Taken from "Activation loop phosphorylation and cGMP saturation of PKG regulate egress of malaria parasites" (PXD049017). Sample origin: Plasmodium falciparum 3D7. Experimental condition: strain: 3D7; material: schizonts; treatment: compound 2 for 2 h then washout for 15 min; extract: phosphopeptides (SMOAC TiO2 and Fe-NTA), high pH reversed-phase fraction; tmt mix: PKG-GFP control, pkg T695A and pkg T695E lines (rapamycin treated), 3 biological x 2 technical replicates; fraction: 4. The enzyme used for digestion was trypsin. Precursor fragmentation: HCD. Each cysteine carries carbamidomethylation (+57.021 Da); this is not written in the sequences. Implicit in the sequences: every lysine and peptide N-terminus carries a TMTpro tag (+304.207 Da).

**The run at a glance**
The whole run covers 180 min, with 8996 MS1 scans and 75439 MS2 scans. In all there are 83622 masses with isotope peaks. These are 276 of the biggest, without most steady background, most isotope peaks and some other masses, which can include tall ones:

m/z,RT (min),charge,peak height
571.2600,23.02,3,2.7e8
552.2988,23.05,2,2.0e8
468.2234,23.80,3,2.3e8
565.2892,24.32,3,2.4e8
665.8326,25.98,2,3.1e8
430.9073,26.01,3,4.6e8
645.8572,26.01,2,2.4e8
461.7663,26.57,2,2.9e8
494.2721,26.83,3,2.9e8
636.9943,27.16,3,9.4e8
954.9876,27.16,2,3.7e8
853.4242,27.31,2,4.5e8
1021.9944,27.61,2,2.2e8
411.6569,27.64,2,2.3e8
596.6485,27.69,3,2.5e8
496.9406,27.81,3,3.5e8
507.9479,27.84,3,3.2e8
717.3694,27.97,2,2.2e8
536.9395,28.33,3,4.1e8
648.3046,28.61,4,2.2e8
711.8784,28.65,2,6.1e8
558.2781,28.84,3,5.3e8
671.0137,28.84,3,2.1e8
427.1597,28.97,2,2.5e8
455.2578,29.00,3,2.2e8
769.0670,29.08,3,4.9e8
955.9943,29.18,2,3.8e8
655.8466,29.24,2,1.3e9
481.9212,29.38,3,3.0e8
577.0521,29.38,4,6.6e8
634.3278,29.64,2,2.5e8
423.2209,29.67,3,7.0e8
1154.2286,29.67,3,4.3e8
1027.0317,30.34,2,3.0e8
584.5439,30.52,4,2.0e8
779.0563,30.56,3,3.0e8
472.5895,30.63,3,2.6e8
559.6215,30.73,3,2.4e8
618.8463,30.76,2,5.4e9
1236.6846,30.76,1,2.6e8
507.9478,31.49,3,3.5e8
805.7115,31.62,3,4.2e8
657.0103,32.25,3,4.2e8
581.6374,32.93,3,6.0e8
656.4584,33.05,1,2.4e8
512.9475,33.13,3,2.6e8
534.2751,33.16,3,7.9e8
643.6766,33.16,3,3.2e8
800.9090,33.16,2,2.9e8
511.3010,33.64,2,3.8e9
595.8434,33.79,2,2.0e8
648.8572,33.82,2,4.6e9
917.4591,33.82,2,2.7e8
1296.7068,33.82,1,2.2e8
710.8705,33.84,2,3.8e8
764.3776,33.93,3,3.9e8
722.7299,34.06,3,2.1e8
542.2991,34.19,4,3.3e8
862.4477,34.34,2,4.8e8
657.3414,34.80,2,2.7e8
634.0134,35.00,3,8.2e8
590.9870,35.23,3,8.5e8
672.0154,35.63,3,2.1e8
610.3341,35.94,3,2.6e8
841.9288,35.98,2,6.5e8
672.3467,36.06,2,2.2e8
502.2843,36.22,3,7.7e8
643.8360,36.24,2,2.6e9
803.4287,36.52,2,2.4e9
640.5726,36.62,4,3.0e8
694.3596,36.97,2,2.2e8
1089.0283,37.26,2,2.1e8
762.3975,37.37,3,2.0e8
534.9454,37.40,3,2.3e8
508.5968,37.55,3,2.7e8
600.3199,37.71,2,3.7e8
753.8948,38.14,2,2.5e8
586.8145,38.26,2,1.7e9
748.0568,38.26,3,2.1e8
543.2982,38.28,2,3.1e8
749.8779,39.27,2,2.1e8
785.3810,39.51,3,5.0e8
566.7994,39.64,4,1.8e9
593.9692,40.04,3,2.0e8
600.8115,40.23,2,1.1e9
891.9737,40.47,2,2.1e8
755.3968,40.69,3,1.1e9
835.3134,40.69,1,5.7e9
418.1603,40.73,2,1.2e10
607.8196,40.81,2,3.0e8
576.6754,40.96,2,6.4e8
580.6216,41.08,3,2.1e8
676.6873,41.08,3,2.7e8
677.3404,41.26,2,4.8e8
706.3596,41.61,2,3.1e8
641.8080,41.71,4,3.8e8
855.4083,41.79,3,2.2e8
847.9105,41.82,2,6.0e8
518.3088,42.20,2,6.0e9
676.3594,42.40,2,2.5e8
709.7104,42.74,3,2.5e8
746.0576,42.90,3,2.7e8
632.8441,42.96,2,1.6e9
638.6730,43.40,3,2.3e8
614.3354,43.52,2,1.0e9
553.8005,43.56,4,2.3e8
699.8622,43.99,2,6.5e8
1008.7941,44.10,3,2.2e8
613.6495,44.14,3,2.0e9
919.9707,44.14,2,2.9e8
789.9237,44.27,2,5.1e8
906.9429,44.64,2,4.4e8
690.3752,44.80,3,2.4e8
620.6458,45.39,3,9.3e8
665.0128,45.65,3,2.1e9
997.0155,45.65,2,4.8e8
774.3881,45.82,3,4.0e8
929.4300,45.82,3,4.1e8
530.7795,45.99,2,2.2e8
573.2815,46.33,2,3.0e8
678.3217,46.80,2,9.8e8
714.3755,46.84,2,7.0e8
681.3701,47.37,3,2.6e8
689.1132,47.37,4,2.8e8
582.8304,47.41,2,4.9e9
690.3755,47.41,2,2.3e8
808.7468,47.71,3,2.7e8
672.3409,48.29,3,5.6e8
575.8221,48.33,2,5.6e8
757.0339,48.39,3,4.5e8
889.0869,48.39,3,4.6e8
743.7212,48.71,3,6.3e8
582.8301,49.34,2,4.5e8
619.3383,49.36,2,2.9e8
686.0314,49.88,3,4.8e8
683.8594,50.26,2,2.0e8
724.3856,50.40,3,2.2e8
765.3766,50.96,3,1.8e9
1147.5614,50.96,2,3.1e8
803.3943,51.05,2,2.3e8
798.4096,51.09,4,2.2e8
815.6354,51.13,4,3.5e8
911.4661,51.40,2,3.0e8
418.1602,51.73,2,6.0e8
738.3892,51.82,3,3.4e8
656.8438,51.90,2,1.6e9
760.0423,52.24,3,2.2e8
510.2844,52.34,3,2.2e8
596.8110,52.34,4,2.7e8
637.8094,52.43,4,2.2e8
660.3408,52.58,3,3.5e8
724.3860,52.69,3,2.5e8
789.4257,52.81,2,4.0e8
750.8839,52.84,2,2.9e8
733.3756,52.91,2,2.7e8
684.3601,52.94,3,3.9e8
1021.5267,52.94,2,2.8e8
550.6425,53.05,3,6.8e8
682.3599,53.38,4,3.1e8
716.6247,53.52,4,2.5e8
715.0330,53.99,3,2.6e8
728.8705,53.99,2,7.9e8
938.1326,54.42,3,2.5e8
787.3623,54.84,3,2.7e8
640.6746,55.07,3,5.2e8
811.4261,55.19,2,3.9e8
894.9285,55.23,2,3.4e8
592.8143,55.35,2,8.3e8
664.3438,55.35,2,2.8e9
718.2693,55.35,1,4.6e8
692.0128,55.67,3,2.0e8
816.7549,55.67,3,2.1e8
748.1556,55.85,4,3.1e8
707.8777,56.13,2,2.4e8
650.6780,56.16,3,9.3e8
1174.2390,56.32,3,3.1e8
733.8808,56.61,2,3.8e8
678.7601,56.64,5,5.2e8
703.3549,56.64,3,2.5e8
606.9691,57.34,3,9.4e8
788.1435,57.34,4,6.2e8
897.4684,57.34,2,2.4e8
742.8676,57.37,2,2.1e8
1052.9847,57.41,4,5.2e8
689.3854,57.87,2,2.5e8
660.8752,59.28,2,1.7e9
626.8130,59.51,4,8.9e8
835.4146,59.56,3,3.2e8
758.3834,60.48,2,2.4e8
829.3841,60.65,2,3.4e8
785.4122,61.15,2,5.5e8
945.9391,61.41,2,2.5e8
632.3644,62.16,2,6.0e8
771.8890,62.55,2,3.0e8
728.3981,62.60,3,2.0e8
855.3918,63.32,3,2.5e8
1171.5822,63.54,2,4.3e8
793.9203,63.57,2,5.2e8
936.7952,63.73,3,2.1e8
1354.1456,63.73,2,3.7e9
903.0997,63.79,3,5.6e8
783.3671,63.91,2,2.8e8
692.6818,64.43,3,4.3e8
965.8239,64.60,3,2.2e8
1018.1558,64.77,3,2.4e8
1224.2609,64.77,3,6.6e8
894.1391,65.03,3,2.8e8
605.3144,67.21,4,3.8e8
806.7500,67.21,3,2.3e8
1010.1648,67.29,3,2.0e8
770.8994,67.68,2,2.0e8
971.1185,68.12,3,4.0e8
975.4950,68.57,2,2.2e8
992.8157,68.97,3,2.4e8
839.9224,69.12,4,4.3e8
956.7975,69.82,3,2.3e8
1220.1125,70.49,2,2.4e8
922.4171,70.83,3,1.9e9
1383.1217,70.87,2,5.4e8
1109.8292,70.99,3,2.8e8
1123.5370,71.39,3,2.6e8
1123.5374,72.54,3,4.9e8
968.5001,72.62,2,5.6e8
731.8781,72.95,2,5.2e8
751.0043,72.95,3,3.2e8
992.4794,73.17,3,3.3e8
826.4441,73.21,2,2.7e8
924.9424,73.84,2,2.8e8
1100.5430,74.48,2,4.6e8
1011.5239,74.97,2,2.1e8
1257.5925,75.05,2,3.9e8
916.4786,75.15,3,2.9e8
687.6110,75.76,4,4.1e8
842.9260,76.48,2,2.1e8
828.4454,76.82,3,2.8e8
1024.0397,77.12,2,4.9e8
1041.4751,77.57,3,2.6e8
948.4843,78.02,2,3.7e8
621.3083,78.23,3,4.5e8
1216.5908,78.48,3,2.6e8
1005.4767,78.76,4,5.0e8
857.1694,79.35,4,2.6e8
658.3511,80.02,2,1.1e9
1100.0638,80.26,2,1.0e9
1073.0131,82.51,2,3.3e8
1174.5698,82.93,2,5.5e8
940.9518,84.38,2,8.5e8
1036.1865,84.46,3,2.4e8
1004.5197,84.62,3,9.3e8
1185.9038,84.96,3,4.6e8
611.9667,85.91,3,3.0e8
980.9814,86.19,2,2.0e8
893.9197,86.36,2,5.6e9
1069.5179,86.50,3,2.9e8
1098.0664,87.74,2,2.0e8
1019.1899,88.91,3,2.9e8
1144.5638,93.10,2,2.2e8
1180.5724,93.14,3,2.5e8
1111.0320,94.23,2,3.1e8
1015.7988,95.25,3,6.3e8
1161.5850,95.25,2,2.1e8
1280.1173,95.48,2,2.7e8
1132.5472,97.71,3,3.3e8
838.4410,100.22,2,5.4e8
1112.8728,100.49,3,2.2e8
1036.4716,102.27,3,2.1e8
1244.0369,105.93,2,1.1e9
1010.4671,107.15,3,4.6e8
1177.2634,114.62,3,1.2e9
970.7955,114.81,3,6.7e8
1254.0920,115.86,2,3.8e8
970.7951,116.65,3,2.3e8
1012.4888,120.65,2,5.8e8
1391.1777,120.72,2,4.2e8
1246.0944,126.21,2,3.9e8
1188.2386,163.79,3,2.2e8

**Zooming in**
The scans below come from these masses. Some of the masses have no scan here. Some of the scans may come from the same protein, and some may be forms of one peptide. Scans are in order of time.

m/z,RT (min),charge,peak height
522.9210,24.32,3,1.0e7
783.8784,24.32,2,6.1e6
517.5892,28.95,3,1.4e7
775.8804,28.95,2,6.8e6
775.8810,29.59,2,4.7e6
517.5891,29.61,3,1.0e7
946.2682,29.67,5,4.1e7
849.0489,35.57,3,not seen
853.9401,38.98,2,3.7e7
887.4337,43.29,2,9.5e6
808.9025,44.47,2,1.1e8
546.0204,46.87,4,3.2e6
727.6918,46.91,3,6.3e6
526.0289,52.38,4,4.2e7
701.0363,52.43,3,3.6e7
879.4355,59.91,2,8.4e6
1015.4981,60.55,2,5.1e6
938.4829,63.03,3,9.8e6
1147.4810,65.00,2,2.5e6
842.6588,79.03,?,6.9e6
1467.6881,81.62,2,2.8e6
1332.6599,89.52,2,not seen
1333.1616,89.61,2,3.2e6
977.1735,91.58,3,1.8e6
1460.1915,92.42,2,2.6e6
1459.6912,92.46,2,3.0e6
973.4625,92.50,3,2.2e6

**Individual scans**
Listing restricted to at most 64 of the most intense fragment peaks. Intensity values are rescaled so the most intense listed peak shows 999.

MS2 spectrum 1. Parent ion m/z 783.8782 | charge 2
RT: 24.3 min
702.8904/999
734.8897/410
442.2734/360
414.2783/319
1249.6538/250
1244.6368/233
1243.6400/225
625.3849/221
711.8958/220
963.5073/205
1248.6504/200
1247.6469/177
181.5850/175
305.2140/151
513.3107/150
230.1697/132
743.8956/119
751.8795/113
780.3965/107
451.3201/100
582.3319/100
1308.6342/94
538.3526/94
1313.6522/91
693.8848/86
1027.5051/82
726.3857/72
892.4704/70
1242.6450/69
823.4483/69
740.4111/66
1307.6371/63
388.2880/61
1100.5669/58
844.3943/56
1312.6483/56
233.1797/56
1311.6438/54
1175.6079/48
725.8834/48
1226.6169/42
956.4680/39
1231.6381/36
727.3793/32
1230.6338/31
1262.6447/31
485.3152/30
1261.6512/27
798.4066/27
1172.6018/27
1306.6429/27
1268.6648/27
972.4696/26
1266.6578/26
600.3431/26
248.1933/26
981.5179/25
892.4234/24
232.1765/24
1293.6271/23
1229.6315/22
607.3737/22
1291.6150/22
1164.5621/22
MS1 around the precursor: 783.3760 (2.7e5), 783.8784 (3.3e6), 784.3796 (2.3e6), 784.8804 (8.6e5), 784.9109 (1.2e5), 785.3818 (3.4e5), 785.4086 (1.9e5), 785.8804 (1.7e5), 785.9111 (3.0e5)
What each peak is: 451.32 = y1 | 538.35 = y2 | 625.38 = y3 | 740.41 = y4 | 442.27 = b1 | 513.31 = b2 | 607.37 = y3-H2O | 823.45 = y5-CH4SO | 956.47 = y6-H3PO4 | 1027.51 = y7-H3PO4 | 582.33 = b3-H3PO4 | 844.39 = b5-H3PO4 | 414.28 = a1 | 485.32 = a2 | 734.89 = p-H3PO4 2+ | 751.88 = p-CH4SO 2+ | 305.21 = intact tag
Interpretation: HAS(ph)M(ox)DSSK, 99%
Protein: MATH and LRR domain-containing protein PFE0570w (PFE0570w, Q8I3Z1)

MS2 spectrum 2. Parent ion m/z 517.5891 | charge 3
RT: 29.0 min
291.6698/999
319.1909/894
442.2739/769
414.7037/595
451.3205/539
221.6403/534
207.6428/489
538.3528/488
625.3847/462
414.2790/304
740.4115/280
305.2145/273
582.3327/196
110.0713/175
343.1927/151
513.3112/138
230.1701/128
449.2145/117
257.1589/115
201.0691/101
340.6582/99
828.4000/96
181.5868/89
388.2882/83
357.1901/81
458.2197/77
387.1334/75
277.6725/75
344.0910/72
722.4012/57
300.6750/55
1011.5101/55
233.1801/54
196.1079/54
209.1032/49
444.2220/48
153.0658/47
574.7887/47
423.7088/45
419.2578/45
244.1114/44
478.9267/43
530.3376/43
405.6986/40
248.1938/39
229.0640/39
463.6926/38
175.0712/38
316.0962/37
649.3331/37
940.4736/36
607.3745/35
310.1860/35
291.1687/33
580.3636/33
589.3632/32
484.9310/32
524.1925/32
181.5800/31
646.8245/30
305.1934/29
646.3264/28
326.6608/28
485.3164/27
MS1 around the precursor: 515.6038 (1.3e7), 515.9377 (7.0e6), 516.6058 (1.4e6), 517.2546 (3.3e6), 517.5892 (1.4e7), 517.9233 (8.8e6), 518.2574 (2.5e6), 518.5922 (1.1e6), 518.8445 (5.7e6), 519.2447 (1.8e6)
Compared with scan 1, the neutral mass is about 16.00 Da lighter. The peaks in common include that scan's b1, b2, y1, y2, y3 and y4.
What each peak is: 451.32 = y1 | 538.35 = y2 | 625.38 = y3 | 740.41 = y4 | 442.27 = b1 | 221.64 = b1 2+ | 513.31 = b2 | 257.16 = b2 2+ | 340.66 = b3 2+ | 463.69 = b5 2+ | 607.37 = y3-H2O | 722.40 = y4-H2O | 940.47 = y6-H3PO4 | 1011.51 = y7-H3PO4 | 582.33 = b3-H3PO4 | 291.67 = b3-H3PO4 2+ | 357.19 = b4-H3PO4 2+ | 828.40 = b5-H3PO4 | 414.70 = b5-H3PO4 2+ | 458.22 = b6-H3PO4 2+ | 414.28 = a1 | 485.32 = a2 | 484.93 = p-H3PO4 3+ | 175.07 = int(SS) | 110.07 = Imm-H | 305.21 = intact tag
Interpretation: HAS(ph)MDSSK, 99%
Protein: MATH and LRR domain-containing protein PFE0570w (PFE0570w, Q8I3Z1)

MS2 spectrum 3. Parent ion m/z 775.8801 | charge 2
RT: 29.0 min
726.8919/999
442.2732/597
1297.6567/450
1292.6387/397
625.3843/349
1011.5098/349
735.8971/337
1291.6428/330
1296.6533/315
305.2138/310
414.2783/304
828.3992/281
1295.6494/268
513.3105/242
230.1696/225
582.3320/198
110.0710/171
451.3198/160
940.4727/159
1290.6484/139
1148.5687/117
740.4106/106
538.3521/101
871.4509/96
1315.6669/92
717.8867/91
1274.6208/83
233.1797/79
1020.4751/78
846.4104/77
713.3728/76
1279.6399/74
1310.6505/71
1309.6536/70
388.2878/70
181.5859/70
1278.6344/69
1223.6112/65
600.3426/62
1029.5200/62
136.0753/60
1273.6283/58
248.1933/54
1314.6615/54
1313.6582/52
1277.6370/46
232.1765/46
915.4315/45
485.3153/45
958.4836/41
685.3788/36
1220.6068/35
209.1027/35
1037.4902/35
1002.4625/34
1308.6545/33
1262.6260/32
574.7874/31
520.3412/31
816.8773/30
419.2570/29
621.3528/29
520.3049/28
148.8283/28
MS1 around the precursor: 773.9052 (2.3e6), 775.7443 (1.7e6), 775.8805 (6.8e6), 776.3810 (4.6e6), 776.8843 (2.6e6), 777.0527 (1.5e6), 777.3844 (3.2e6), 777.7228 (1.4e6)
The same neutral mass as scan 2, at another charge and at about the same time. Recurring here: scan 2's b1, b2, y1, y2, y3 and y4.
What each peak is: 451.32 = y1 | 538.35 = y2 | 625.38 = y3 | 740.41 = y4 | 871.45 = y5 | 442.27 = b1 | 513.31 = b2 | 520.34 = y2-H2O | 940.47 = y6-H3PO4 | 1011.51 = y7-H3PO4 | 582.33 = b3-H3PO4 | 713.37 = b4-H3PO4 | 828.40 = b5-H3PO4 | 915.43 = b6-H3PO4 | 1002.46 = b7-H3PO4 | 414.28 = a1 | 485.32 = a2 | 726.89 = p-H3PO4 2+ | 110.07 = Imm-H | 305.21 = intact tag
Interpretation: HAS(ph)MDSSK, 99%
Protein: MATH and LRR domain-containing protein PFE0570w (PFE0570w, Q8I3Z1)

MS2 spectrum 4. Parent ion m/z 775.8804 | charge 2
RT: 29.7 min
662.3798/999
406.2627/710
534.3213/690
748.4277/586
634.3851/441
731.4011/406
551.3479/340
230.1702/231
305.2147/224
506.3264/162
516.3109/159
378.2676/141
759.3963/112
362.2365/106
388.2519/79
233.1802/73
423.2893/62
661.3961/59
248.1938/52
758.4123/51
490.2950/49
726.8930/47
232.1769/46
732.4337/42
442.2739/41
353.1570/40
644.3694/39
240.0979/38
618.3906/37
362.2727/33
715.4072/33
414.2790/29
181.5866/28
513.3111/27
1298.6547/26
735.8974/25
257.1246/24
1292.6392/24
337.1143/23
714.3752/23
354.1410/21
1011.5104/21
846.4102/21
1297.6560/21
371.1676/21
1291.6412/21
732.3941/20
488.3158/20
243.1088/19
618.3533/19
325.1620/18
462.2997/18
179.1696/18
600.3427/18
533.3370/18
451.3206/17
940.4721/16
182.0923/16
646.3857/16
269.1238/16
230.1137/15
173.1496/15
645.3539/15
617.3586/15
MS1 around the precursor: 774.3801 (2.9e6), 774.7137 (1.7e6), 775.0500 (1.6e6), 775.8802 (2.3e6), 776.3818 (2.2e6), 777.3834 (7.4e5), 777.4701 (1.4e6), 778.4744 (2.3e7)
Same precursor as scan 3. A modification may sit on another residue here, which would move the fragments between the two sites. Recurring here: scan 3's b1, b2 and y1.
What each peak is: 451.32 = y1 | 442.27 = b1 | 513.31 = b2 | 600.34 = b3 | 846.41 = b5 | 940.47 = y6-H3PO4 | 1011.51 = y7-H3PO4 | 414.28 = a1 | 726.89 = p-H3PO4 2+ | 305.21 = intact tag
Interpretation: HASMDS(ph)SK, 65%; or HASMDSS(ph)K, 25%
Protein: MATH and LRR domain-containing protein PFE0570w (PFE0570w, Q8I3Z1)

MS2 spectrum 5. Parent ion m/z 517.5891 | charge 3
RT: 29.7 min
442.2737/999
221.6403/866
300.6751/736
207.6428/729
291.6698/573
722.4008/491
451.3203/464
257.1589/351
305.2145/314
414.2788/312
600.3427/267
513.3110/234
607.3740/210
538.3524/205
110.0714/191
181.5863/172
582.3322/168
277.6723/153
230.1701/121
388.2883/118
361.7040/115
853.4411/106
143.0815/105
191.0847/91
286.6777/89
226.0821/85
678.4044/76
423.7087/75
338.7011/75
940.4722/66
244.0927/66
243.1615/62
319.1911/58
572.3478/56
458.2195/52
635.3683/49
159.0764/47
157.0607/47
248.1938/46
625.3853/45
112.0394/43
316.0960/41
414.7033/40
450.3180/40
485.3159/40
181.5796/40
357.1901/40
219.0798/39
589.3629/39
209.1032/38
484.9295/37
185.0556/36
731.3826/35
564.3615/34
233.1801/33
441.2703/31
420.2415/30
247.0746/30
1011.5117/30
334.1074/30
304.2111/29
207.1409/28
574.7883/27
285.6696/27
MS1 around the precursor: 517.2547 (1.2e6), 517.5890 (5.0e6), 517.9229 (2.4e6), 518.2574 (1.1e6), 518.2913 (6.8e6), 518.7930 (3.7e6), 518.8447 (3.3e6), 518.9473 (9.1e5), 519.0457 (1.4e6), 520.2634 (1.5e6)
Same precursor as scan 2. A modification may sit on another residue here, which would move the fragments between the two sites. Recurring here: that scan's b1, b1 2+, b2, b2 2+, y1 and y2.
What each peak is: 451.32 = y1 | 538.35 = y2 | 442.27 = b1 | 221.64 = b1 2+ | 513.31 = b2 | 257.16 = b2 2+ | 600.34 = b3 | 300.68 = b3 2+ | 731.38 = b4 | 423.71 = b5 2+ | 607.37 = y3-H3PO4 | 722.40 = y4-H3PO4 | 361.70 = y4-H3PO4 2+ | 853.44 = y5-H3PO4 | 940.47 = y6-H3PO4 | 1011.51 = y7-H3PO4 | 582.33 = b3-H2O | 291.67 = b3-H2O 2+ | 357.19 = b4-H2O 2+ | 414.70 = b5-H2O 2+ | 458.22 = b6-H3PO4 2+ | 414.28 = a1 | 485.32 = a2 | 572.35 = a3 | 484.93 = p-H3PO4 3+ | 159.08 = int(AS) | 191.08 = int(SM-CO) | 219.08 = int(SM) | 247.07 = int(MD) | 316.10 = int(SMD-H2O) | 334.11 = int(SMD) | 110.07 = Imm-H | 305.21 = intact tag
Interpretation: HASMDS(ph)SK, 99%
Protein: MATH and LRR domain-containing protein PFE0570w (PFE0570w, Q8I3Z1)

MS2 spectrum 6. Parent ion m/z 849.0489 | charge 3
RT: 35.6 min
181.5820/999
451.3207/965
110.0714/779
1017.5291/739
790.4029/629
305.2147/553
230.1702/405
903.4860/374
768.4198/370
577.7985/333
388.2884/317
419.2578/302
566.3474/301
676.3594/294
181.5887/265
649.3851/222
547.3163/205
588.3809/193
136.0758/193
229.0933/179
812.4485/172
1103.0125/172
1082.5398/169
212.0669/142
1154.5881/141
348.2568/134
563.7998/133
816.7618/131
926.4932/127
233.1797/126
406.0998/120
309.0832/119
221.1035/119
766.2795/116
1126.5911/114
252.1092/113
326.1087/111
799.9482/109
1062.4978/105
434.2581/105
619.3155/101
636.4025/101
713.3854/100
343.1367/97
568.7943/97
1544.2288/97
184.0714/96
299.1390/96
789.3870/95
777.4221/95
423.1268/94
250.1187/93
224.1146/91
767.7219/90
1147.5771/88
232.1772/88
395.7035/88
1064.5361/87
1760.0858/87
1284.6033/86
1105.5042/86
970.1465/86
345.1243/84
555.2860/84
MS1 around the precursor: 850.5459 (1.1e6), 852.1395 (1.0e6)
What each peak is: 451.32 = y1 | 566.35 = y2 | 713.39 = y3 | 419.26 = b1 | 547.32 = b2 | 676.36 = b3 | 790.40 = b4 | 903.49 = b5 | 1017.53 = b6 | 1154.59 = b7 | 577.80 = b7 2+ | 649.39 = y3-CH4SO | 812.45 = y4-CH4SO | 926.49 = y5-CH4SO | 568.79 = b7-H2O 2+ | 1284.60 = b8-NH3 | 1126.59 = a7 | 224.11 = int(NH-CO) | 252.11 = int(NH) | 110.07 = Imm-H | 136.08 = Imm-Y | 305.21 = intact tag
Interpretation: NQENINHM(ox)SS(ph)NYM(ox)DK, 45%; or NQENINHM(ox)S(ph)SNYM(ox)DK, 35%; or NQENINHM(ox)SSNY(ph)M(ox)DK, 15%
Protein: MATH and LRR domain-containing protein PFE0570w (PFE0570w, Q8I3Z1)

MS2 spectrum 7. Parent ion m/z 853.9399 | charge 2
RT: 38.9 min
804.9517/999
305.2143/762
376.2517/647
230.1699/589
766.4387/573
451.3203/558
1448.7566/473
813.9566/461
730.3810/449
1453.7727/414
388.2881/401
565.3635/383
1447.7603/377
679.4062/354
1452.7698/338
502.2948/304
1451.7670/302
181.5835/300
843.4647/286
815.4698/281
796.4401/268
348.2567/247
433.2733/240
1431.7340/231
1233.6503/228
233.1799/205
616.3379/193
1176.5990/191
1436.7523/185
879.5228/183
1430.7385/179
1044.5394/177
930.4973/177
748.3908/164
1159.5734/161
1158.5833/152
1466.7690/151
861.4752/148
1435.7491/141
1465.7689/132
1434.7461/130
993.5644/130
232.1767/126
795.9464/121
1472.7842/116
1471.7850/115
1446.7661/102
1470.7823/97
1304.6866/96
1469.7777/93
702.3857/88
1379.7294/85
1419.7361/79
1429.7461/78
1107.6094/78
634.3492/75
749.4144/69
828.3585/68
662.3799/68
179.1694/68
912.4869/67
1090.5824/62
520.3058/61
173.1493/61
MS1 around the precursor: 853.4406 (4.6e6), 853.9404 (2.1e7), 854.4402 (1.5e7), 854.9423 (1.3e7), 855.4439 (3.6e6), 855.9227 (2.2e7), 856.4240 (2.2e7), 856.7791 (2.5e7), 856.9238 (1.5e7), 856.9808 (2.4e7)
What each peak is: 451.32 = y1 | 565.36 = y2 | 679.41 = y3 | 766.44 = y4 | 879.52 = y5 | 993.56 = y6 | 1107.61 = y7 | 376.25 = b1 | 433.27 = b2 | 828.36 = b5 | 662.38 = y3-NH3 | 749.41 = y4-NH3 | 1090.58 = y7-NH3 | 1233.65 = y9-H3PO4 | 502.29 = b3-H3PO4 | 616.34 = b4-H3PO4 | 730.38 = b5-H3PO4 | 843.46 = b6-H3PO4 | 930.50 = b7-H3PO4 | 1044.54 = b8-H3PO4 | 1158.58 = b9-H3PO4 | 348.26 = a1 | 804.95 = p-H3PO4 2+ | 305.21 = intact tag
Interpretation: AGS(ph)NNLSNNK, 99%
Protein: MATH and LRR domain-containing protein PFE0570w (PFE0570w, Q8I3Z1)

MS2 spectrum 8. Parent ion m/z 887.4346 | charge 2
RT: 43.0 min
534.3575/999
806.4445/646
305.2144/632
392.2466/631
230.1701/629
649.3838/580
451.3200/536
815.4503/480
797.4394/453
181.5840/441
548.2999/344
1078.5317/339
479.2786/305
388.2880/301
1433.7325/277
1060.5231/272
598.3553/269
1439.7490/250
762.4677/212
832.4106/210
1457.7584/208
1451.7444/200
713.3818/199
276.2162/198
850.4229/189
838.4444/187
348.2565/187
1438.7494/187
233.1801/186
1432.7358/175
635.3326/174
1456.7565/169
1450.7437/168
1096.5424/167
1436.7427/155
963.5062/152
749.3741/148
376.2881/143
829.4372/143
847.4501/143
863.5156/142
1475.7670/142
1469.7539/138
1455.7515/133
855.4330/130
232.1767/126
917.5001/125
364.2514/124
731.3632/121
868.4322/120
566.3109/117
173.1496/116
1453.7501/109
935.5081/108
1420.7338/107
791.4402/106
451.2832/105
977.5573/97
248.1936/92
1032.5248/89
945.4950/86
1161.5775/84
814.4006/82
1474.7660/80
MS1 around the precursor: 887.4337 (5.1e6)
What each peak is: 451.32 = y1 | 598.36 = y2 | 713.38 = y3 | 392.25 = b1 | 479.28 = b2 | 566.31 = b3 | 534.36 = y2-CH4SO | 649.38 = y3-CH4SO | 762.47 = y4-CH4SO | 863.52 = y5-CH4SO | 977.56 = y6-CH4SO | 548.30 = b3-H2O | 635.33 = b4-H3PO4 | 749.37 = b5-H3PO4 | 850.42 = b6-H3PO4 | 963.51 = b7-H3PO4 | 1078.53 = b8-H3PO4 | 364.25 = a1 | 451.28 = a2 | 838.44 = p-H3PO4 2+ | 855.43 = p-CH4SO 2+ | 305.21 = intact tag
Interpretation: SSSS(ph)NTIDM(ox)K, 75%; or SSSSNT(ph)IDM(ox)K, 20%
Protein: MATH and LRR domain-containing protein PFE0570w (PFE0570w, Q8I3Z1)

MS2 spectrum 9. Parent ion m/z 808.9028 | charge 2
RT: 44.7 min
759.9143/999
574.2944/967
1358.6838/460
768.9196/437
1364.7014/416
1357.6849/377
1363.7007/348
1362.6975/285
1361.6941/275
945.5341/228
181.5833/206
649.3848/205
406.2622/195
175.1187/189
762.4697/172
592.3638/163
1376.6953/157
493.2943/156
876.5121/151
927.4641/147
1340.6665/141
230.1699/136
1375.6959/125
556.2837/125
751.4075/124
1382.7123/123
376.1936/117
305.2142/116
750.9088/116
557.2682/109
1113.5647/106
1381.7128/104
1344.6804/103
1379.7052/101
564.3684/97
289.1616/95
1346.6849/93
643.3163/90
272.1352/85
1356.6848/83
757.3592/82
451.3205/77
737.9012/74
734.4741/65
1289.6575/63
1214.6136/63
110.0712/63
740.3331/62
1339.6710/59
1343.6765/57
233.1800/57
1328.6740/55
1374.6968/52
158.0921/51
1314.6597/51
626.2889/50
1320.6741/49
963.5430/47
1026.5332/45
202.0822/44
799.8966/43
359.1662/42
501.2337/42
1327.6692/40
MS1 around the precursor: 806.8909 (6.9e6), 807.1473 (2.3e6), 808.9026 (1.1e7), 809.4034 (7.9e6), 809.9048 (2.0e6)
What each peak is: 175.12 = y1 | 289.16 = y2 | 376.19 = y3 | 574.29 = y5 | 406.26 = b1 | 493.29 = b2 | 592.36 = b3 | 649.38 = b4 | 762.47 = b5 | 876.51 = b6 | 158.09 = y1-NH3 | 272.14 = y2-NH3 | 359.17 = y3-NH3 | 556.28 = y5-H2O | 557.27 = y5-NH3 | 643.32 = y6-H3PO4 | 757.36 = y7-H3PO4 | 927.46 = y9-H3PO4 | 1026.53 = y10-H3PO4 | 1113.56 = y11-H3PO4 | 945.53 = b7-H3PO4 | 564.37 = a3 | 734.47 = a5 | 759.91 = p-H3PO4 2+ | 799.90 = p-H2O 2+ | 202.08 = int(SN) | 305.21 = intact tag
Interpretation: TSVGLNS(ph)PTSNR, 98%
Protein: MATH and LRR domain-containing protein PFE0570w (PFE0570w, Q8I3Z1)

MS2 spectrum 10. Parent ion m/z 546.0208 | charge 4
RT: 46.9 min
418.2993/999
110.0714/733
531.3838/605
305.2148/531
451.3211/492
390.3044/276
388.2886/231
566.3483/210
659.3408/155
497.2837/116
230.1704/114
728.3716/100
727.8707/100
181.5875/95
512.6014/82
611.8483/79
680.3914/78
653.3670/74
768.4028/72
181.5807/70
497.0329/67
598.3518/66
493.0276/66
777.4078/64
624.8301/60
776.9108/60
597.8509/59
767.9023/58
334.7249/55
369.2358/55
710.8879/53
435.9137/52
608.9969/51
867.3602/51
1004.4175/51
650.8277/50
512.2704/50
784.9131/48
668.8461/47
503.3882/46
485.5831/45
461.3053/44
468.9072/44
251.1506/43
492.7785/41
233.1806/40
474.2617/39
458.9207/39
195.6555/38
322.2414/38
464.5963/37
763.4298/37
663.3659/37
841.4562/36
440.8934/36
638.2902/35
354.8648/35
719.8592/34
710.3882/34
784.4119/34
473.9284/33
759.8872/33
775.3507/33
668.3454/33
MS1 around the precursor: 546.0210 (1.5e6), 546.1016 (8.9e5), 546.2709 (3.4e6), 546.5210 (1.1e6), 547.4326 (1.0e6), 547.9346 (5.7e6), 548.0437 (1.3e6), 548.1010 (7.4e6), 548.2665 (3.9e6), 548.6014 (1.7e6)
What each peak is: 451.32 = y1 | 566.35 = y2 | 680.39 = y3 | 418.30 = b1 | 531.38 = b2 | 334.72 = b3 2+ | 354.86 = b6 3+ | 440.89 = b8 3+ | 663.37 = y3-NH3 | 763.43 = y4-H3PO4 | 624.83 = y8-H3PO4 2+ | 369.24 = b4-H3PO4 2+ | 611.85 = b8-H3PO4 2+ | 390.30 = a1 | 503.39 = a2 | 251.15 = int(IH) | 110.07 = Imm-H | 305.21 = intact tag
Interpretation: IIHS(ph)AREET(ph)NDK, 99%
Protein: MATH and LRR domain-containing protein PFE0570w (PFE0570w, Q8I3Z1)

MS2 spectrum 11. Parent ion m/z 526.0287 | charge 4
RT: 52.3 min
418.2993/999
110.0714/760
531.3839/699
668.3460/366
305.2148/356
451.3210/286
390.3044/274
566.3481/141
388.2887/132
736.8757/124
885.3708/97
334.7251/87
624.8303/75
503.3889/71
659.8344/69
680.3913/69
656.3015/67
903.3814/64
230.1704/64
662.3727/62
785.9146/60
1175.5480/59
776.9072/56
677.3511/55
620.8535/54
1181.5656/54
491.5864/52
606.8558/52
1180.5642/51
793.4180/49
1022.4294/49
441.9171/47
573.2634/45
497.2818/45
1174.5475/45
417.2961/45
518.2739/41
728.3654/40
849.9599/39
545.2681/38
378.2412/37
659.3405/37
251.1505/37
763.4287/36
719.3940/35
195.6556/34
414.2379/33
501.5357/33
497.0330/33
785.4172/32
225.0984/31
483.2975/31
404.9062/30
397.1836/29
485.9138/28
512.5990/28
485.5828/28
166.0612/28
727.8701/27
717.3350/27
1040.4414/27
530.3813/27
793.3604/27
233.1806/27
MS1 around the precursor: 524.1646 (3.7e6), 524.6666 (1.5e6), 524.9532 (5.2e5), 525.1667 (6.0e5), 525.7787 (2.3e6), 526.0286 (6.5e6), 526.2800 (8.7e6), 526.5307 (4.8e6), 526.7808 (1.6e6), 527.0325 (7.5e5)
Compared with scan 10, the neutral mass is about 79.97 Da lighter. Shared peaks include scan 10's b1, b2, b3 2+, y1, y2 and y3. Shifted by that mass, divided by the ion's charge: scan 10's b8 3+ to 414.24.
What each peak is: 451.32 = y1 | 566.35 = y2 | 680.39 = y3 | 717.34 = y9 2+ | 418.30 = b1 | 531.38 = b2 | 334.73 = b3 2+ | 378.24 = b4 2+ | 620.85 = b8 2+ | 414.24 = b8 3+ | 763.43 = y4-H3PO4 | 624.83 = y8-H3PO4 2+ | 668.35 = y9-H3PO4 2+ | 736.88 = y10-H3PO4 2+ | 793.42 = y11-H3PO4 2+ | 483.30 = b6-NH3 2+ | 719.39 = b10-H3PO4 2+ | 776.91 = b11-H3PO4 2+ | 390.30 = a1 | 503.39 = a2 | 501.54 = p-H3PO4 4+ | 225.10 = int(HS) | 251.15 = int(IH) | 110.07 = Imm-H | 305.21 = intact tag
Interpretation: IIHSAREET(ph)NDK, 99%
Protein: MATH and LRR domain-containing protein PFE0570w (PFE0570w, Q8I3Z1)

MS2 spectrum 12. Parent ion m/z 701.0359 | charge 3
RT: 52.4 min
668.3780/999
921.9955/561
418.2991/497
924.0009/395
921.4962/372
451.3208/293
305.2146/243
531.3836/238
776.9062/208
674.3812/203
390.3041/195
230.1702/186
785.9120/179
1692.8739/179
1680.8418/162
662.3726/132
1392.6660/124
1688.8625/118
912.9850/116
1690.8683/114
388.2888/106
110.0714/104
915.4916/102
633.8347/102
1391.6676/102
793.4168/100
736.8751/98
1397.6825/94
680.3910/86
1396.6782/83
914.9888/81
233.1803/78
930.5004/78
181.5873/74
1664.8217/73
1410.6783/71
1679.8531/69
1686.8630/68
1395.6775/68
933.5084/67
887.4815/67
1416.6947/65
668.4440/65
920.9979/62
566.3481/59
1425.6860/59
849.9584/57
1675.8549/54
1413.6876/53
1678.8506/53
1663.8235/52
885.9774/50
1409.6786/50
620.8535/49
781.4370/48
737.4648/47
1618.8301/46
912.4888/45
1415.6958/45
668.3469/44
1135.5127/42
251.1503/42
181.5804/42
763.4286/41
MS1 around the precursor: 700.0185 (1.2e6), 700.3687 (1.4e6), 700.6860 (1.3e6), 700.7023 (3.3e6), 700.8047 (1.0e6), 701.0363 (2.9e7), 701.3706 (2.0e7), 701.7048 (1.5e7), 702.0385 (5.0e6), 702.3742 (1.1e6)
The same neutral mass as scan 11, at another charge and at about the same time. A modification may sit on another residue here, which would move the fragments between the two sites. The peaks in common include that scan's b1, b2, y1, y2 and y3.
What each peak is: 451.32 = y1 | 566.35 = y2 | 680.39 = y3 | 781.44 = y4 | 633.83 = y8 2+ | 418.30 = b1 | 531.38 = b2 | 668.44 = b3 | 763.43 = y4-H2O | 668.35 = y9-H3PO4 2+ | 736.88 = y10-H3PO4 2+ | 793.42 = y11-H3PO4 2+ | 737.46 = b4-H3PO4 | 776.91 = b11-H3PO4 2+ | 390.30 = a1 | 668.38 = p-H3PO4 3+ | 110.07 = Imm-H | 305.21 = intact tag
Interpretation: IIHS(ph)AREETNDK, 70%; or IIHSAREET(ph)NDK, 30%
Protein: MATH and LRR domain-containing protein PFE0570w (PFE0570w, Q8I3Z1)

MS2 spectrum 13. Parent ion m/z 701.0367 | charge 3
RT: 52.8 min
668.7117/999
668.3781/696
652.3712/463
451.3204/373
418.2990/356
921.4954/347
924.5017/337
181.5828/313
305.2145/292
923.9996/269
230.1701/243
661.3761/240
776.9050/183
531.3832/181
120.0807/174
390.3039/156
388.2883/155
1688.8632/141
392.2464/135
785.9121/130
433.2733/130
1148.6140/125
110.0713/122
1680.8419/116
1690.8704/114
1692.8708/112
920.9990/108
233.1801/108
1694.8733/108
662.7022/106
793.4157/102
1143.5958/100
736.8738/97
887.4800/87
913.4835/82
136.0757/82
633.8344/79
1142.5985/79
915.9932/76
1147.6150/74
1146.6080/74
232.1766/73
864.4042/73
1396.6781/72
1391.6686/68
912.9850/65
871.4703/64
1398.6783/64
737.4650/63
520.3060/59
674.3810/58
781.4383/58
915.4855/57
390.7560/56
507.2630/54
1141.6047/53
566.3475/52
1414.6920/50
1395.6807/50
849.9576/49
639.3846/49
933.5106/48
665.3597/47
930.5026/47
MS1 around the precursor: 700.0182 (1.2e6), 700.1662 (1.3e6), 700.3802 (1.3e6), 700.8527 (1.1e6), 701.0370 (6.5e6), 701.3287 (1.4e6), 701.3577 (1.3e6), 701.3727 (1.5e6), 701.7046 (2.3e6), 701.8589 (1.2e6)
Same neutral mass as scan 11, in a different charge state. A modification may sit on another residue here, which would move the fragments between the two sites. Recurring here: that scan's b1, b2, y1 and y2.
What each peak is: 451.32 = y1 | 566.35 = y2 | 781.44 = y4 | 633.83 = y8 2+ | 418.30 = b1 | 531.38 = b2 | 736.87 = y10-H3PO4 2+ | 793.42 = y11-H3PO4 2+ | 737.47 = b4-H3PO4 | 776.91 = b11-H3PO4 2+ | 390.30 = a1 | 668.38 = p-H3PO4 3+ | 110.07 = Imm-H | 305.21 = intact tag | 668.71 = p-H3PO4 3+ isotope
Interpretation: IIHS(ph)AREETNDK, 99%
Protein: MATH and LRR domain-containing protein PFE0570w (PFE0570w, Q8I3Z1)

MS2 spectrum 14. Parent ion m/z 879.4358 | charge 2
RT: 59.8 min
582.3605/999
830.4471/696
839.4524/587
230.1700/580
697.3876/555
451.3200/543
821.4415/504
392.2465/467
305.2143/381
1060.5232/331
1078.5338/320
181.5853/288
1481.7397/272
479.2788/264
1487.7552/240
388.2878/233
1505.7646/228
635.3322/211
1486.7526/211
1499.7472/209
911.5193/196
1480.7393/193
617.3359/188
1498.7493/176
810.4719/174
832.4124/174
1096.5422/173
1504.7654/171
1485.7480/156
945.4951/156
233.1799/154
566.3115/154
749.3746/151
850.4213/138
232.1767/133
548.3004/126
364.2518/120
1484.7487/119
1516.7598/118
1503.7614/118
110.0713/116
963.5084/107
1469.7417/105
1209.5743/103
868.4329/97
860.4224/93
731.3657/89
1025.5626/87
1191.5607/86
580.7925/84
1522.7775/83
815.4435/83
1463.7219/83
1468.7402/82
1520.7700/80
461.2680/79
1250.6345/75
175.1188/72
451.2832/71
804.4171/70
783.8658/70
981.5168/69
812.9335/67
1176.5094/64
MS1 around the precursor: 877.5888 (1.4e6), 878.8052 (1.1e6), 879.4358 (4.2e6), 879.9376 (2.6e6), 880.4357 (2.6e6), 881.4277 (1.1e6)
What each peak is: 451.32 = y1 | 582.36 = y2 | 697.39 = y3 | 810.47 = y4 | 911.52 = y5 | 1025.56 = y6 | 392.25 = b1 | 479.28 = b2 | 566.31 = b3 | 1176.51 = b8 | 461.27 = b2-H2O | 548.30 = b3-H2O | 635.33 = b4-H3PO4 | 749.37 = b5-H3PO4 | 850.42 = b6-H3PO4 | 963.51 = b7-H3PO4 | 1078.53 = b8-H3PO4 | 1209.57 = b9-H3PO4 | 364.25 = a1 | 451.28 = a2 | 830.45 = p-H3PO4 2+ | 305.21 = intact tag
Interpretation: SSSS(ph)NTIDMK, 95%
Protein: MATH and LRR domain-containing protein PFE0570w (PFE0570w, Q8I3Z1)

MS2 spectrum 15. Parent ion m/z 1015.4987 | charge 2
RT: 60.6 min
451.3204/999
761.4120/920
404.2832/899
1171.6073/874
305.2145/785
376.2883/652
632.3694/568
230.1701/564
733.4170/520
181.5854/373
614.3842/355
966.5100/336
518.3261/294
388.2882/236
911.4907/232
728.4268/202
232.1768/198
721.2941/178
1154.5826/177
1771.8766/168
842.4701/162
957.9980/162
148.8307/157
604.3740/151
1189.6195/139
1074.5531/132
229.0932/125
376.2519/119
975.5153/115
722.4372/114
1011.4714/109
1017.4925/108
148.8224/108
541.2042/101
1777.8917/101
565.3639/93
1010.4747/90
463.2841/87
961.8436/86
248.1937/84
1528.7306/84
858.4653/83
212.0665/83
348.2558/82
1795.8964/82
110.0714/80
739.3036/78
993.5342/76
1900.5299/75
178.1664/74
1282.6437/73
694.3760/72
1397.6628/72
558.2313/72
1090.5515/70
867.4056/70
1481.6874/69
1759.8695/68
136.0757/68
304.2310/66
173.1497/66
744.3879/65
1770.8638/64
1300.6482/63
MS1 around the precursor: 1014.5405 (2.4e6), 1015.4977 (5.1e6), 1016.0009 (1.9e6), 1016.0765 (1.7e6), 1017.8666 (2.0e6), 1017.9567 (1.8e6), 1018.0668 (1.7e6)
What each peak is: 451.32 = y1 | 614.38 = y2 | 728.43 = y3 | 842.47 = y4 | 404.28 = b1 | 518.33 = b2 | 632.37 = b3 | 761.41 = b4 | 858.47 = b5 | 911.49 = y5-H3PO4 | 1074.55 = y6-H3PO4 | 1171.61 = y7-H3PO4 | 1300.65 = y8-H3PO4 | 1528.73 = y10-H3PO4 | 744.39 = b4-NH3 | 1090.55 = b7-H3PO4 | 1481.69 = b10-H3PO4 | 376.29 = a1 | 604.37 = a3 | 733.42 = a4 | 966.51 = p-H3PO4 2+ | 229.09 = int(NN) | 136.08 = Imm-Y | 305.21 = intact tag
Interpretation: VNNEPYS(ph)NNYK, 99%
Protein: MATH and LRR domain-containing protein PFE0570w (PFE0570w, Q8I3Z1)

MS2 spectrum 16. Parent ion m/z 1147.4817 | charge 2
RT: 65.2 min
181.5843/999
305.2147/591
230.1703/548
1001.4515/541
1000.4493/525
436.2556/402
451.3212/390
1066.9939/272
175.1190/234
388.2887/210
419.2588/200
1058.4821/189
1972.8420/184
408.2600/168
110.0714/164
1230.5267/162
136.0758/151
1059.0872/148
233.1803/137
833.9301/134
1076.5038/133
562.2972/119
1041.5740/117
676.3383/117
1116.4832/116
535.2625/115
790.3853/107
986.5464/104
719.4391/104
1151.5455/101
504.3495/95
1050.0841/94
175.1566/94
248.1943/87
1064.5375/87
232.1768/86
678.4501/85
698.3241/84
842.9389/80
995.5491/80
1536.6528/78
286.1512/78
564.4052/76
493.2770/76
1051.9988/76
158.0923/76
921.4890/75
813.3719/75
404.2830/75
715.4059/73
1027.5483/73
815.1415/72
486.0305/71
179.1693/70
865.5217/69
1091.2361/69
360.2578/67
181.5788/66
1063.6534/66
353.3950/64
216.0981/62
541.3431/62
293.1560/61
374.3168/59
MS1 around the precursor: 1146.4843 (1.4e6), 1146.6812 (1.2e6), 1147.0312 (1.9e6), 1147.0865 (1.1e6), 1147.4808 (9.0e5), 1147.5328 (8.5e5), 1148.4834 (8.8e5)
What each peak is: 175.12 = y1 | 436.26 = b1 | 493.28 = b2 | 1001.45 = b6 | 1230.53 = b8 | 1972.84 = b14 | 158.09 = y1-NH3 | 535.26 = y4-CH4SO | 698.32 = y5-CH4SO | 1000.45 = y8-CH4SO | 562.30 = b3-H3PO4 | 676.34 = b4-H3PO4 | 790.39 = b5-H3PO4 | 408.26 = a1 | 136.08 = Imm-Y | 305.21 = intact tag
Interpretation: MGS(ph)NNINDSTNYYNM(ox)R, 98%
Protein: MATH and LRR domain-containing protein PFE0570w (PFE0570w, Q8I3Z1)

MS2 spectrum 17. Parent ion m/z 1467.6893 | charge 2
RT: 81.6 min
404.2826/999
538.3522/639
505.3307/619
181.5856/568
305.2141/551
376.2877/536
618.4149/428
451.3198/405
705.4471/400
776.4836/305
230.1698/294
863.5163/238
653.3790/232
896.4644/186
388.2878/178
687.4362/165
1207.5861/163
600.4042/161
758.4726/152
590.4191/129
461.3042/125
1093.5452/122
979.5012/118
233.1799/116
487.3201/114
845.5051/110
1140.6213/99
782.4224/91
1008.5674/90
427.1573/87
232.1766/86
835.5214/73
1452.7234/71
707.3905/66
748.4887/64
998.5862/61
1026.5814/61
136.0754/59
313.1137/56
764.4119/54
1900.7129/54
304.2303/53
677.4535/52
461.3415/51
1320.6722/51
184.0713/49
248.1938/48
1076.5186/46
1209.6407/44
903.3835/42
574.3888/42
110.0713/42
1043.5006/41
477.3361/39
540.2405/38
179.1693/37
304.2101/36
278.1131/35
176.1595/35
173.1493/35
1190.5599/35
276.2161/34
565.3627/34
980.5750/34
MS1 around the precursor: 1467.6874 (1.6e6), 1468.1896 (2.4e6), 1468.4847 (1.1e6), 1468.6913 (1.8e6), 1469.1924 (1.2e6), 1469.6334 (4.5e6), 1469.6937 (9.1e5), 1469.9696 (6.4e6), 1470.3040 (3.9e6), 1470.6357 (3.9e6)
What each peak is: 451.32 = y1 | 538.35 = y2 | 653.38 = y3 | 782.42 = y4 | 896.46 = y5 | 1043.50 = y6 | 404.28 = b1 | 505.33 = b2 | 618.41 = b3 | 705.45 = b4 | 776.48 = b5 | 863.52 = b6 | 1026.58 = b7 | 1140.62 = b8 | 764.41 = y4-H2O | 979.50 = y6-CH4SO | 1093.55 = y7-CH4SO | 1207.59 = y8-CH4SO | 1320.67 = y9-CH4SO | 487.32 = b2-H2O | 600.40 = b3-H2O | 687.44 = b4-H2O | 758.47 = b5-H2O | 845.51 = b6-H2O | 1008.57 = b7-H2O | 1209.64 = b9-H3PO4 | 1452.72 = b11-H3PO4 | 376.29 = a1 | 477.34 = a2 | 590.42 = a3 | 677.45 = a4 | 748.49 = a5 | 835.52 = a6 | 998.59 = a7 | 278.11 = int(YN) | 136.08 = Imm-Y | 305.21 = intact tag
Interpretation: VTLSASYNS(ph)NEINNM(ox)NEDSK, 99%
Protein: MATH and LRR domain-containing protein PFE0570w (PFE0570w, Q8I3Z1)

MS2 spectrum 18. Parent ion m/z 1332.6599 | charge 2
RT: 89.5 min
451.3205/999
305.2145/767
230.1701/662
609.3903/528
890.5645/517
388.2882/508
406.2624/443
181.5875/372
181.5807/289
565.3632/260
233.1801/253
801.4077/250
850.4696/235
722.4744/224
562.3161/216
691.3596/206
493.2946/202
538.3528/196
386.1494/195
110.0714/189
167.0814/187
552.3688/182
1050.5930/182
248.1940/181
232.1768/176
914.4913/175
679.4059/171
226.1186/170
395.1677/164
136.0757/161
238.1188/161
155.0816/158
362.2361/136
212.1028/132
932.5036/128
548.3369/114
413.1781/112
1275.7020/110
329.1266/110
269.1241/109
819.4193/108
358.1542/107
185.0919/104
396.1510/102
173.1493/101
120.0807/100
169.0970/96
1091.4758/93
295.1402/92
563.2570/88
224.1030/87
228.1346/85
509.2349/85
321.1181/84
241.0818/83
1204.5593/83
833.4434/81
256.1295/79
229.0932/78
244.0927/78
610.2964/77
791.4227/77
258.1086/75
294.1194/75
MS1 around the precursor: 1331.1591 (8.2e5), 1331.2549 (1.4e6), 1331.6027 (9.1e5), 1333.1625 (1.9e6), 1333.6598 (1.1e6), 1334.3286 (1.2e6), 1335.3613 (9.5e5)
What each peak is: 451.32 = y1 | 565.36 = y2 | 679.41 = y3 | 850.47 = y5 | 406.26 = b1 | 493.29 = b2 | 548.34 = y2-NH3 | 833.44 = y5-NH3 | 562.32 = b3-H3PO4 | 691.36 = b4-H3PO4 | 819.42 = b5-H3PO4 | 932.50 = b6-H3PO4 | 305.21 = intact tag
Interpretation: TSS(ph)EQLLNSLNNEGNNNK, 98%
Protein: MATH and LRR domain-containing protein PFE0570w (PFE0570w, Q8I3Z1)

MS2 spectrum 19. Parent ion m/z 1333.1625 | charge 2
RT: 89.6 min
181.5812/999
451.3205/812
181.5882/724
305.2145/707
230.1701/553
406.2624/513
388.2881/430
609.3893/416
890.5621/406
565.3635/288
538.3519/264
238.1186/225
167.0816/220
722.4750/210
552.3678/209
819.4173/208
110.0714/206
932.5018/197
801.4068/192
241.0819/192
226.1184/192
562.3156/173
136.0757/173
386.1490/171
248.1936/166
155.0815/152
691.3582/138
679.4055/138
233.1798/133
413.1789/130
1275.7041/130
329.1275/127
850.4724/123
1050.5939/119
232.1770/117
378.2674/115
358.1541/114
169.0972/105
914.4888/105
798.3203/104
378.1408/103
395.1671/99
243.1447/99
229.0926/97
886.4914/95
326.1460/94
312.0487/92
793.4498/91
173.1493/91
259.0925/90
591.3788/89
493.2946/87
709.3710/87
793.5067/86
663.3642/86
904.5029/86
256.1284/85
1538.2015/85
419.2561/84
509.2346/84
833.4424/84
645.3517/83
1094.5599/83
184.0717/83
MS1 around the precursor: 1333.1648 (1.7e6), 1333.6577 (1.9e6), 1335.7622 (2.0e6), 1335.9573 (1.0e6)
What each peak is: 451.32 = y1 | 565.36 = y2 | 679.41 = y3 | 793.45 = y4 | 850.47 = y5 | 406.26 = b1 | 493.29 = b2 | 833.44 = y5-NH3 | 562.32 = b3-H3PO4 | 691.36 = b4-H3PO4 | 819.42 = b5-H3PO4 | 932.50 = b6-H3PO4 | 378.27 = a1 | 305.21 = intact tag
Interpretation: TSS(ph)EQLLNSLNNEGNNNK isolated at M+1, 95%
Protein: MATH and LRR domain-containing protein PFE0570w (PFE0570w, Q8I3Z1)

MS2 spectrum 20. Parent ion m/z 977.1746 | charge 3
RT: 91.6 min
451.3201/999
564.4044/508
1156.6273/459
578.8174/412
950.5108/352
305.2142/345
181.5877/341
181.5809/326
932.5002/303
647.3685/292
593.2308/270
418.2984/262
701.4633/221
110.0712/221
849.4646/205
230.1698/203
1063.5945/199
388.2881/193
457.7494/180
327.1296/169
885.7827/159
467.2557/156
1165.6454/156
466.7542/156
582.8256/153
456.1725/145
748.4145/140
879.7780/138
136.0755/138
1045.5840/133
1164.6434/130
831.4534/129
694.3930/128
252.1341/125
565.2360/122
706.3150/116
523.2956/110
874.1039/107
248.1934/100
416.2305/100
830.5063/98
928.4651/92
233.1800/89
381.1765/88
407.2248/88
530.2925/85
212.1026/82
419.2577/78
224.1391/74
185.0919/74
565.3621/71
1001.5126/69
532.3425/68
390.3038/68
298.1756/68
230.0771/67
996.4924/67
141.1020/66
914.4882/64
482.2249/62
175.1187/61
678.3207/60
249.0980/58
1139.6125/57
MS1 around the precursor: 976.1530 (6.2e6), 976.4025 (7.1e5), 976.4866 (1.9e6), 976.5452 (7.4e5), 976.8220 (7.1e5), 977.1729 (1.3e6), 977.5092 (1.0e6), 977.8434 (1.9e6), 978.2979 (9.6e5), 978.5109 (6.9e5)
What each peak is: 451.32 = y1 | 564.40 = y2 | 701.46 = y3 | 830.51 = y4 | 530.29 = y6 2+ | 1156.63 = y7 | 578.82 = y7 2+ | 418.30 = b1 | 532.34 = b2 | 647.37 = b3 | 748.41 = b4 | 849.46 = b5 | 950.51 = b6 | 1063.59 = b7 | 1164.64 = b8 | 831.45 = b5-H2O | 932.50 = b6-H2O | 1045.58 = b7-H2O | 390.30 = a1 | 212.10 = int(PN) | 230.08 = int(ND) | 327.13 = int(PND) | 456.17 = int(PNDE) | 593.23 = int(PNDEH) | 706.32 = int(PNDEHI) | 110.07 = Imm-H | 305.21 = intact tag | 1165.65 = b8 isotope
Interpretation: INDTTTITTS(ph)VEIPNDEHIK, 70%; or INDTTTITT(ph)SVEIPNDEHIK, 25%
Protein: MATH and LRR domain-containing protein PFE0570w (PFE0570w, Q8I3Z1)

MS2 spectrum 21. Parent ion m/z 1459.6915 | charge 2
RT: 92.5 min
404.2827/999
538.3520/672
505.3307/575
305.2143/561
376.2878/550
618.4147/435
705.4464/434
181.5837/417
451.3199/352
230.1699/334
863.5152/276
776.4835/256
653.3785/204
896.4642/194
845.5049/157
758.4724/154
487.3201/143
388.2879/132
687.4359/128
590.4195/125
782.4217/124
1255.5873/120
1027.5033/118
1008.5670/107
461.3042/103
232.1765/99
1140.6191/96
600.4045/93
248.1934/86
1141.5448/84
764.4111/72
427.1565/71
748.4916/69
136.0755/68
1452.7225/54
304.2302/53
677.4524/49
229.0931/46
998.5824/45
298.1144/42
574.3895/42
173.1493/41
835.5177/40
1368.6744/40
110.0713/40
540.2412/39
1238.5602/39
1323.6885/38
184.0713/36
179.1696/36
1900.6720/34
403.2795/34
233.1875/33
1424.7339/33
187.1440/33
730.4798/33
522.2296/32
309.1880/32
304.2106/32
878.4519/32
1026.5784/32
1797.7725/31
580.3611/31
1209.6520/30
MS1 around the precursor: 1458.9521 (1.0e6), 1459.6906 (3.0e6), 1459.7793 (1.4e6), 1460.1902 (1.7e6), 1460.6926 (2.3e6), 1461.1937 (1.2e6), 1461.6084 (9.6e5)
Compared with scan 17, the neutral mass is about 16.00 Da lighter. Recurring here: that scan's b6, b7, b8, y1, y2, y3, y4 and y5. Shifted by that mass: scan 17's y6 to 1027.50.
What each peak is: 451.32 = y1 | 538.35 = y2 | 653.38 = y3 | 782.42 = y4 | 896.46 = y5 | 1027.50 = y6 | 1141.54 = y7 | 1255.59 = y8 | 1368.67 = y9 | 404.28 = b1 | 505.33 = b2 | 618.41 = b3 | 705.45 = b4 | 776.48 = b5 | 863.52 = b6 | 1026.58 = b7 | 1140.62 = b8 | 764.41 = y4-H2O | 878.45 = y5-H2O | 1238.56 = y8-NH3 | 487.32 = b2-H2O | 600.40 = b3-H2O | 687.44 = b4-H2O | 758.47 = b5-H2O | 845.50 = b6-H2O | 1008.57 = b7-H2O | 1209.65 = b9-H3PO4 | 1323.69 = b10-H3PO4 | 1452.72 = b11-H3PO4 | 376.29 = a1 | 590.42 = a3 | 677.45 = a4 | 748.49 = a5 | 835.52 = a6 | 998.58 = a7 | 229.09 = int(NN) | 136.08 = Imm-Y | 305.21 = intact tag
Interpretation: VTLSASYNS(ph)NEINNMNEDSK, 99%
Protein: MATH and LRR domain-containing protein PFE0570w (PFE0570w, Q8I3Z1)

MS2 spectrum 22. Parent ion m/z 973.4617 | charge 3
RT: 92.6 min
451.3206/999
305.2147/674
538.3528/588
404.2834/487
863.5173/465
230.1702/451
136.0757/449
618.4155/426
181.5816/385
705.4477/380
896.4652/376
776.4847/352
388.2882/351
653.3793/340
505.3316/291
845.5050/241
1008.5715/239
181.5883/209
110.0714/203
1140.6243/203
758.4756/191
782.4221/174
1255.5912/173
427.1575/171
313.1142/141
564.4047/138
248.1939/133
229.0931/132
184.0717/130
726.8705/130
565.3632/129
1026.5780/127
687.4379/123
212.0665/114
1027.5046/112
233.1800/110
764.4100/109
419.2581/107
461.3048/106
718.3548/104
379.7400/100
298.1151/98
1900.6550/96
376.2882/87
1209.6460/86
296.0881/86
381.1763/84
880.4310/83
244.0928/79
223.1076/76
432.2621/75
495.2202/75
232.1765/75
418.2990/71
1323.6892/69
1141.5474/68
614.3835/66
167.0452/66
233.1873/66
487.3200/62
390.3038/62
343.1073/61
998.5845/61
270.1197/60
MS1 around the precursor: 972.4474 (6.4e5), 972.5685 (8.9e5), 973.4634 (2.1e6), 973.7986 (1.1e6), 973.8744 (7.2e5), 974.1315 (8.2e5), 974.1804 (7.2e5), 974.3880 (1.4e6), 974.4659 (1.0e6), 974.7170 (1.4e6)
Same neutral mass as scan 21, in a different charge state and at about the same time. Recurring here: scan 21's y1, y2, y3, y4, y5, y6, y7 and y8.
What each peak is: 451.32 = y1 | 538.35 = y2 | 653.38 = y3 | 782.42 = y4 | 896.47 = y5 | 1027.50 = y6 | 1141.55 = y7 | 1255.59 = y8 | 404.28 = b1 | 505.33 = b2 | 618.42 = b3 | 705.45 = b4 | 776.48 = b5 | 863.52 = b6 | 1026.58 = b7 | 1140.62 = b8 | 764.41 = y4-H2O | 487.32 = b2-H2O | 687.44 = b4-H2O | 758.48 = b5-H2O | 845.51 = b6-H2O | 1008.57 = b7-H2O | 1209.65 = b9-H3PO4 | 1323.69 = b10-H3PO4 | 376.29 = a1 | 998.58 = a7 | 229.09 = int(NN) | 244.09 = int(NE) | 136.08 = Imm-Y | 305.21 = intact tag
Interpretation: VTLSASYNS(ph)NEINNMNEDSK, 99%
Protein: MATH and LRR domain-containing protein PFE0570w (PFE0570w, Q8I3Z1)

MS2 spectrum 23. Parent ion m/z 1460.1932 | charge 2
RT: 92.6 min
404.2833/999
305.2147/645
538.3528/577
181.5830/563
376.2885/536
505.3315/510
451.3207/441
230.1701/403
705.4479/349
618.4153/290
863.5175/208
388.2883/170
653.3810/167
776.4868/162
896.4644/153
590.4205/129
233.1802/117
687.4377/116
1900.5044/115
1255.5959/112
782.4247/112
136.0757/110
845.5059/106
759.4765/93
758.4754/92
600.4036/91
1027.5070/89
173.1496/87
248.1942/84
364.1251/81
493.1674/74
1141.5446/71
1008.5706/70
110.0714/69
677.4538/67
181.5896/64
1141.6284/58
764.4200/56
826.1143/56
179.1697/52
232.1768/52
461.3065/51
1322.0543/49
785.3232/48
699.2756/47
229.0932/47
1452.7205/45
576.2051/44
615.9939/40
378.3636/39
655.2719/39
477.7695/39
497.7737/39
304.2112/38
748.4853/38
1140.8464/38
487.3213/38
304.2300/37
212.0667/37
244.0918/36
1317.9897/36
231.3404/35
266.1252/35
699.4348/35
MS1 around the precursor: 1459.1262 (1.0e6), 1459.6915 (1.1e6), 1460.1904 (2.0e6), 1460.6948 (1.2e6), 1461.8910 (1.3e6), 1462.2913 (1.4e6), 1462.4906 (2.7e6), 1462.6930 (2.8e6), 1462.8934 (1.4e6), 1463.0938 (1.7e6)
What each peak is: 451.32 = y1 | 538.35 = y2 | 653.38 = y3 | 782.42 = y4 | 896.46 = y5 | 1027.51 = y6 | 1141.54 = y7 | 1255.60 = y8 | 404.28 = b1 | 505.33 = b2 | 618.42 = b3 | 705.45 = b4 | 776.49 = b5 | 863.52 = b6 | 487.32 = b2-H2O | 600.40 = b3-H2O | 687.44 = b4-H2O | 758.48 = b5-H2O | 845.51 = b6-H2O | 1008.57 = b7-H2O | 1452.72 = b11-H3PO4 | 376.29 = a1 | 590.42 = a3 | 677.45 = a4 | 748.49 = a5 | 229.09 = int(NN) | 244.09 = int(NE) | 136.08 = Imm-Y | 305.21 = intact tag | 759.48 = b5-H2O isotope
Interpretation: VTLSASYNS(ph)NEINNMNEDSK isolated at M+1, 95%
Protein: MATH and LRR domain-containing protein PFE0570w (PFE0570w, Q8I3Z1)

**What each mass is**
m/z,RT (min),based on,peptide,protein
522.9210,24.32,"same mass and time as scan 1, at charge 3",HAS(ph)M(ox)DSSK,PFE0570w
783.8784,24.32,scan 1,HAS(ph)M(ox)DSSK,PFE0570w
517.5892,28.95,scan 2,HAS(ph)MDSSK,PFE0570w
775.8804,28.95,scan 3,HAS(ph)MDSSK,PFE0570w
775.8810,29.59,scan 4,HASMDS(ph)SK (site uncertain),PFE0570w
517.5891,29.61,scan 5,HASMDS(ph)SK,PFE0570w
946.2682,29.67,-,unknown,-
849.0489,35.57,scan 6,NQENINHM(ox)SS(ph)NYM(ox)DK (site uncertain),PFE0570w
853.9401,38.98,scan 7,AGS(ph)NNLSNNK,PFE0570w
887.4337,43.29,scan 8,SSSS(ph)NTIDM(ox)K (site uncertain),PFE0570w
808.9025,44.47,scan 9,TSVGLNS(ph)PTSNR,PFE0570w
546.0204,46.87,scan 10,IIHS(ph)AREET(ph)NDK,PFE0570w
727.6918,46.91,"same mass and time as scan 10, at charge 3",IIHS(ph)AREET(ph)NDK,PFE0570w
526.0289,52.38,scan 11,IIHSAREET(ph)NDK,PFE0570w
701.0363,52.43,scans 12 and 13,IIHS(ph)AREETNDK,PFE0570w
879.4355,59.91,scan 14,SSSS(ph)NTIDMK,PFE0570w
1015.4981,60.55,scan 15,VNNEPYS(ph)NNYK,PFE0570w
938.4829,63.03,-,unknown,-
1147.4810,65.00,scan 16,MGS(ph)NNINDSTNYYNM(ox)R,PFE0570w
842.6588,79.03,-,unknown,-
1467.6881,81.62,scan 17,VTLSASYNS(ph)NEINNM(ox)NEDSK,PFE0570w
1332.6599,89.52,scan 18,TSS(ph)EQLLNSLNNEGNNNK,PFE0570w
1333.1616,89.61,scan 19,TSS(ph)EQLLNSLNNEGNNNK isolated at M+1,PFE0570w
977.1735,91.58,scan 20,INDTTTITTS(ph)VEIPNDEHIK (site uncertain),PFE0570w
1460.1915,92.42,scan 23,VTLSASYNS(ph)NEINNMNEDSK isolated at M+1,PFE0570w
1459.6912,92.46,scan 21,VTLSASYNS(ph)NEINNMNEDSK,PFE0570w
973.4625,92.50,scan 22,VTLSASYNS(ph)NEINNMNEDSK,PFE0570w

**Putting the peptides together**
- Scans 1, 2, 3, 4, 5, 6, 7, 8, 9, 10, 11, 12, 13, 14, 15, 16, 17, 18, 19, 20, 21, 22 and 23: 11 peptides of MATH and LRR domain-containing protein PFE0570w (PFE0570w, Q8I3Z1). These scans cover residues 6344-6361, 6690-6699, 6830-6841, 6853-6872, 7545-7564, 7879-7898, 8398-8407, 8448-8462, 8561-8576 and 9056-9066 of its 10061 residues.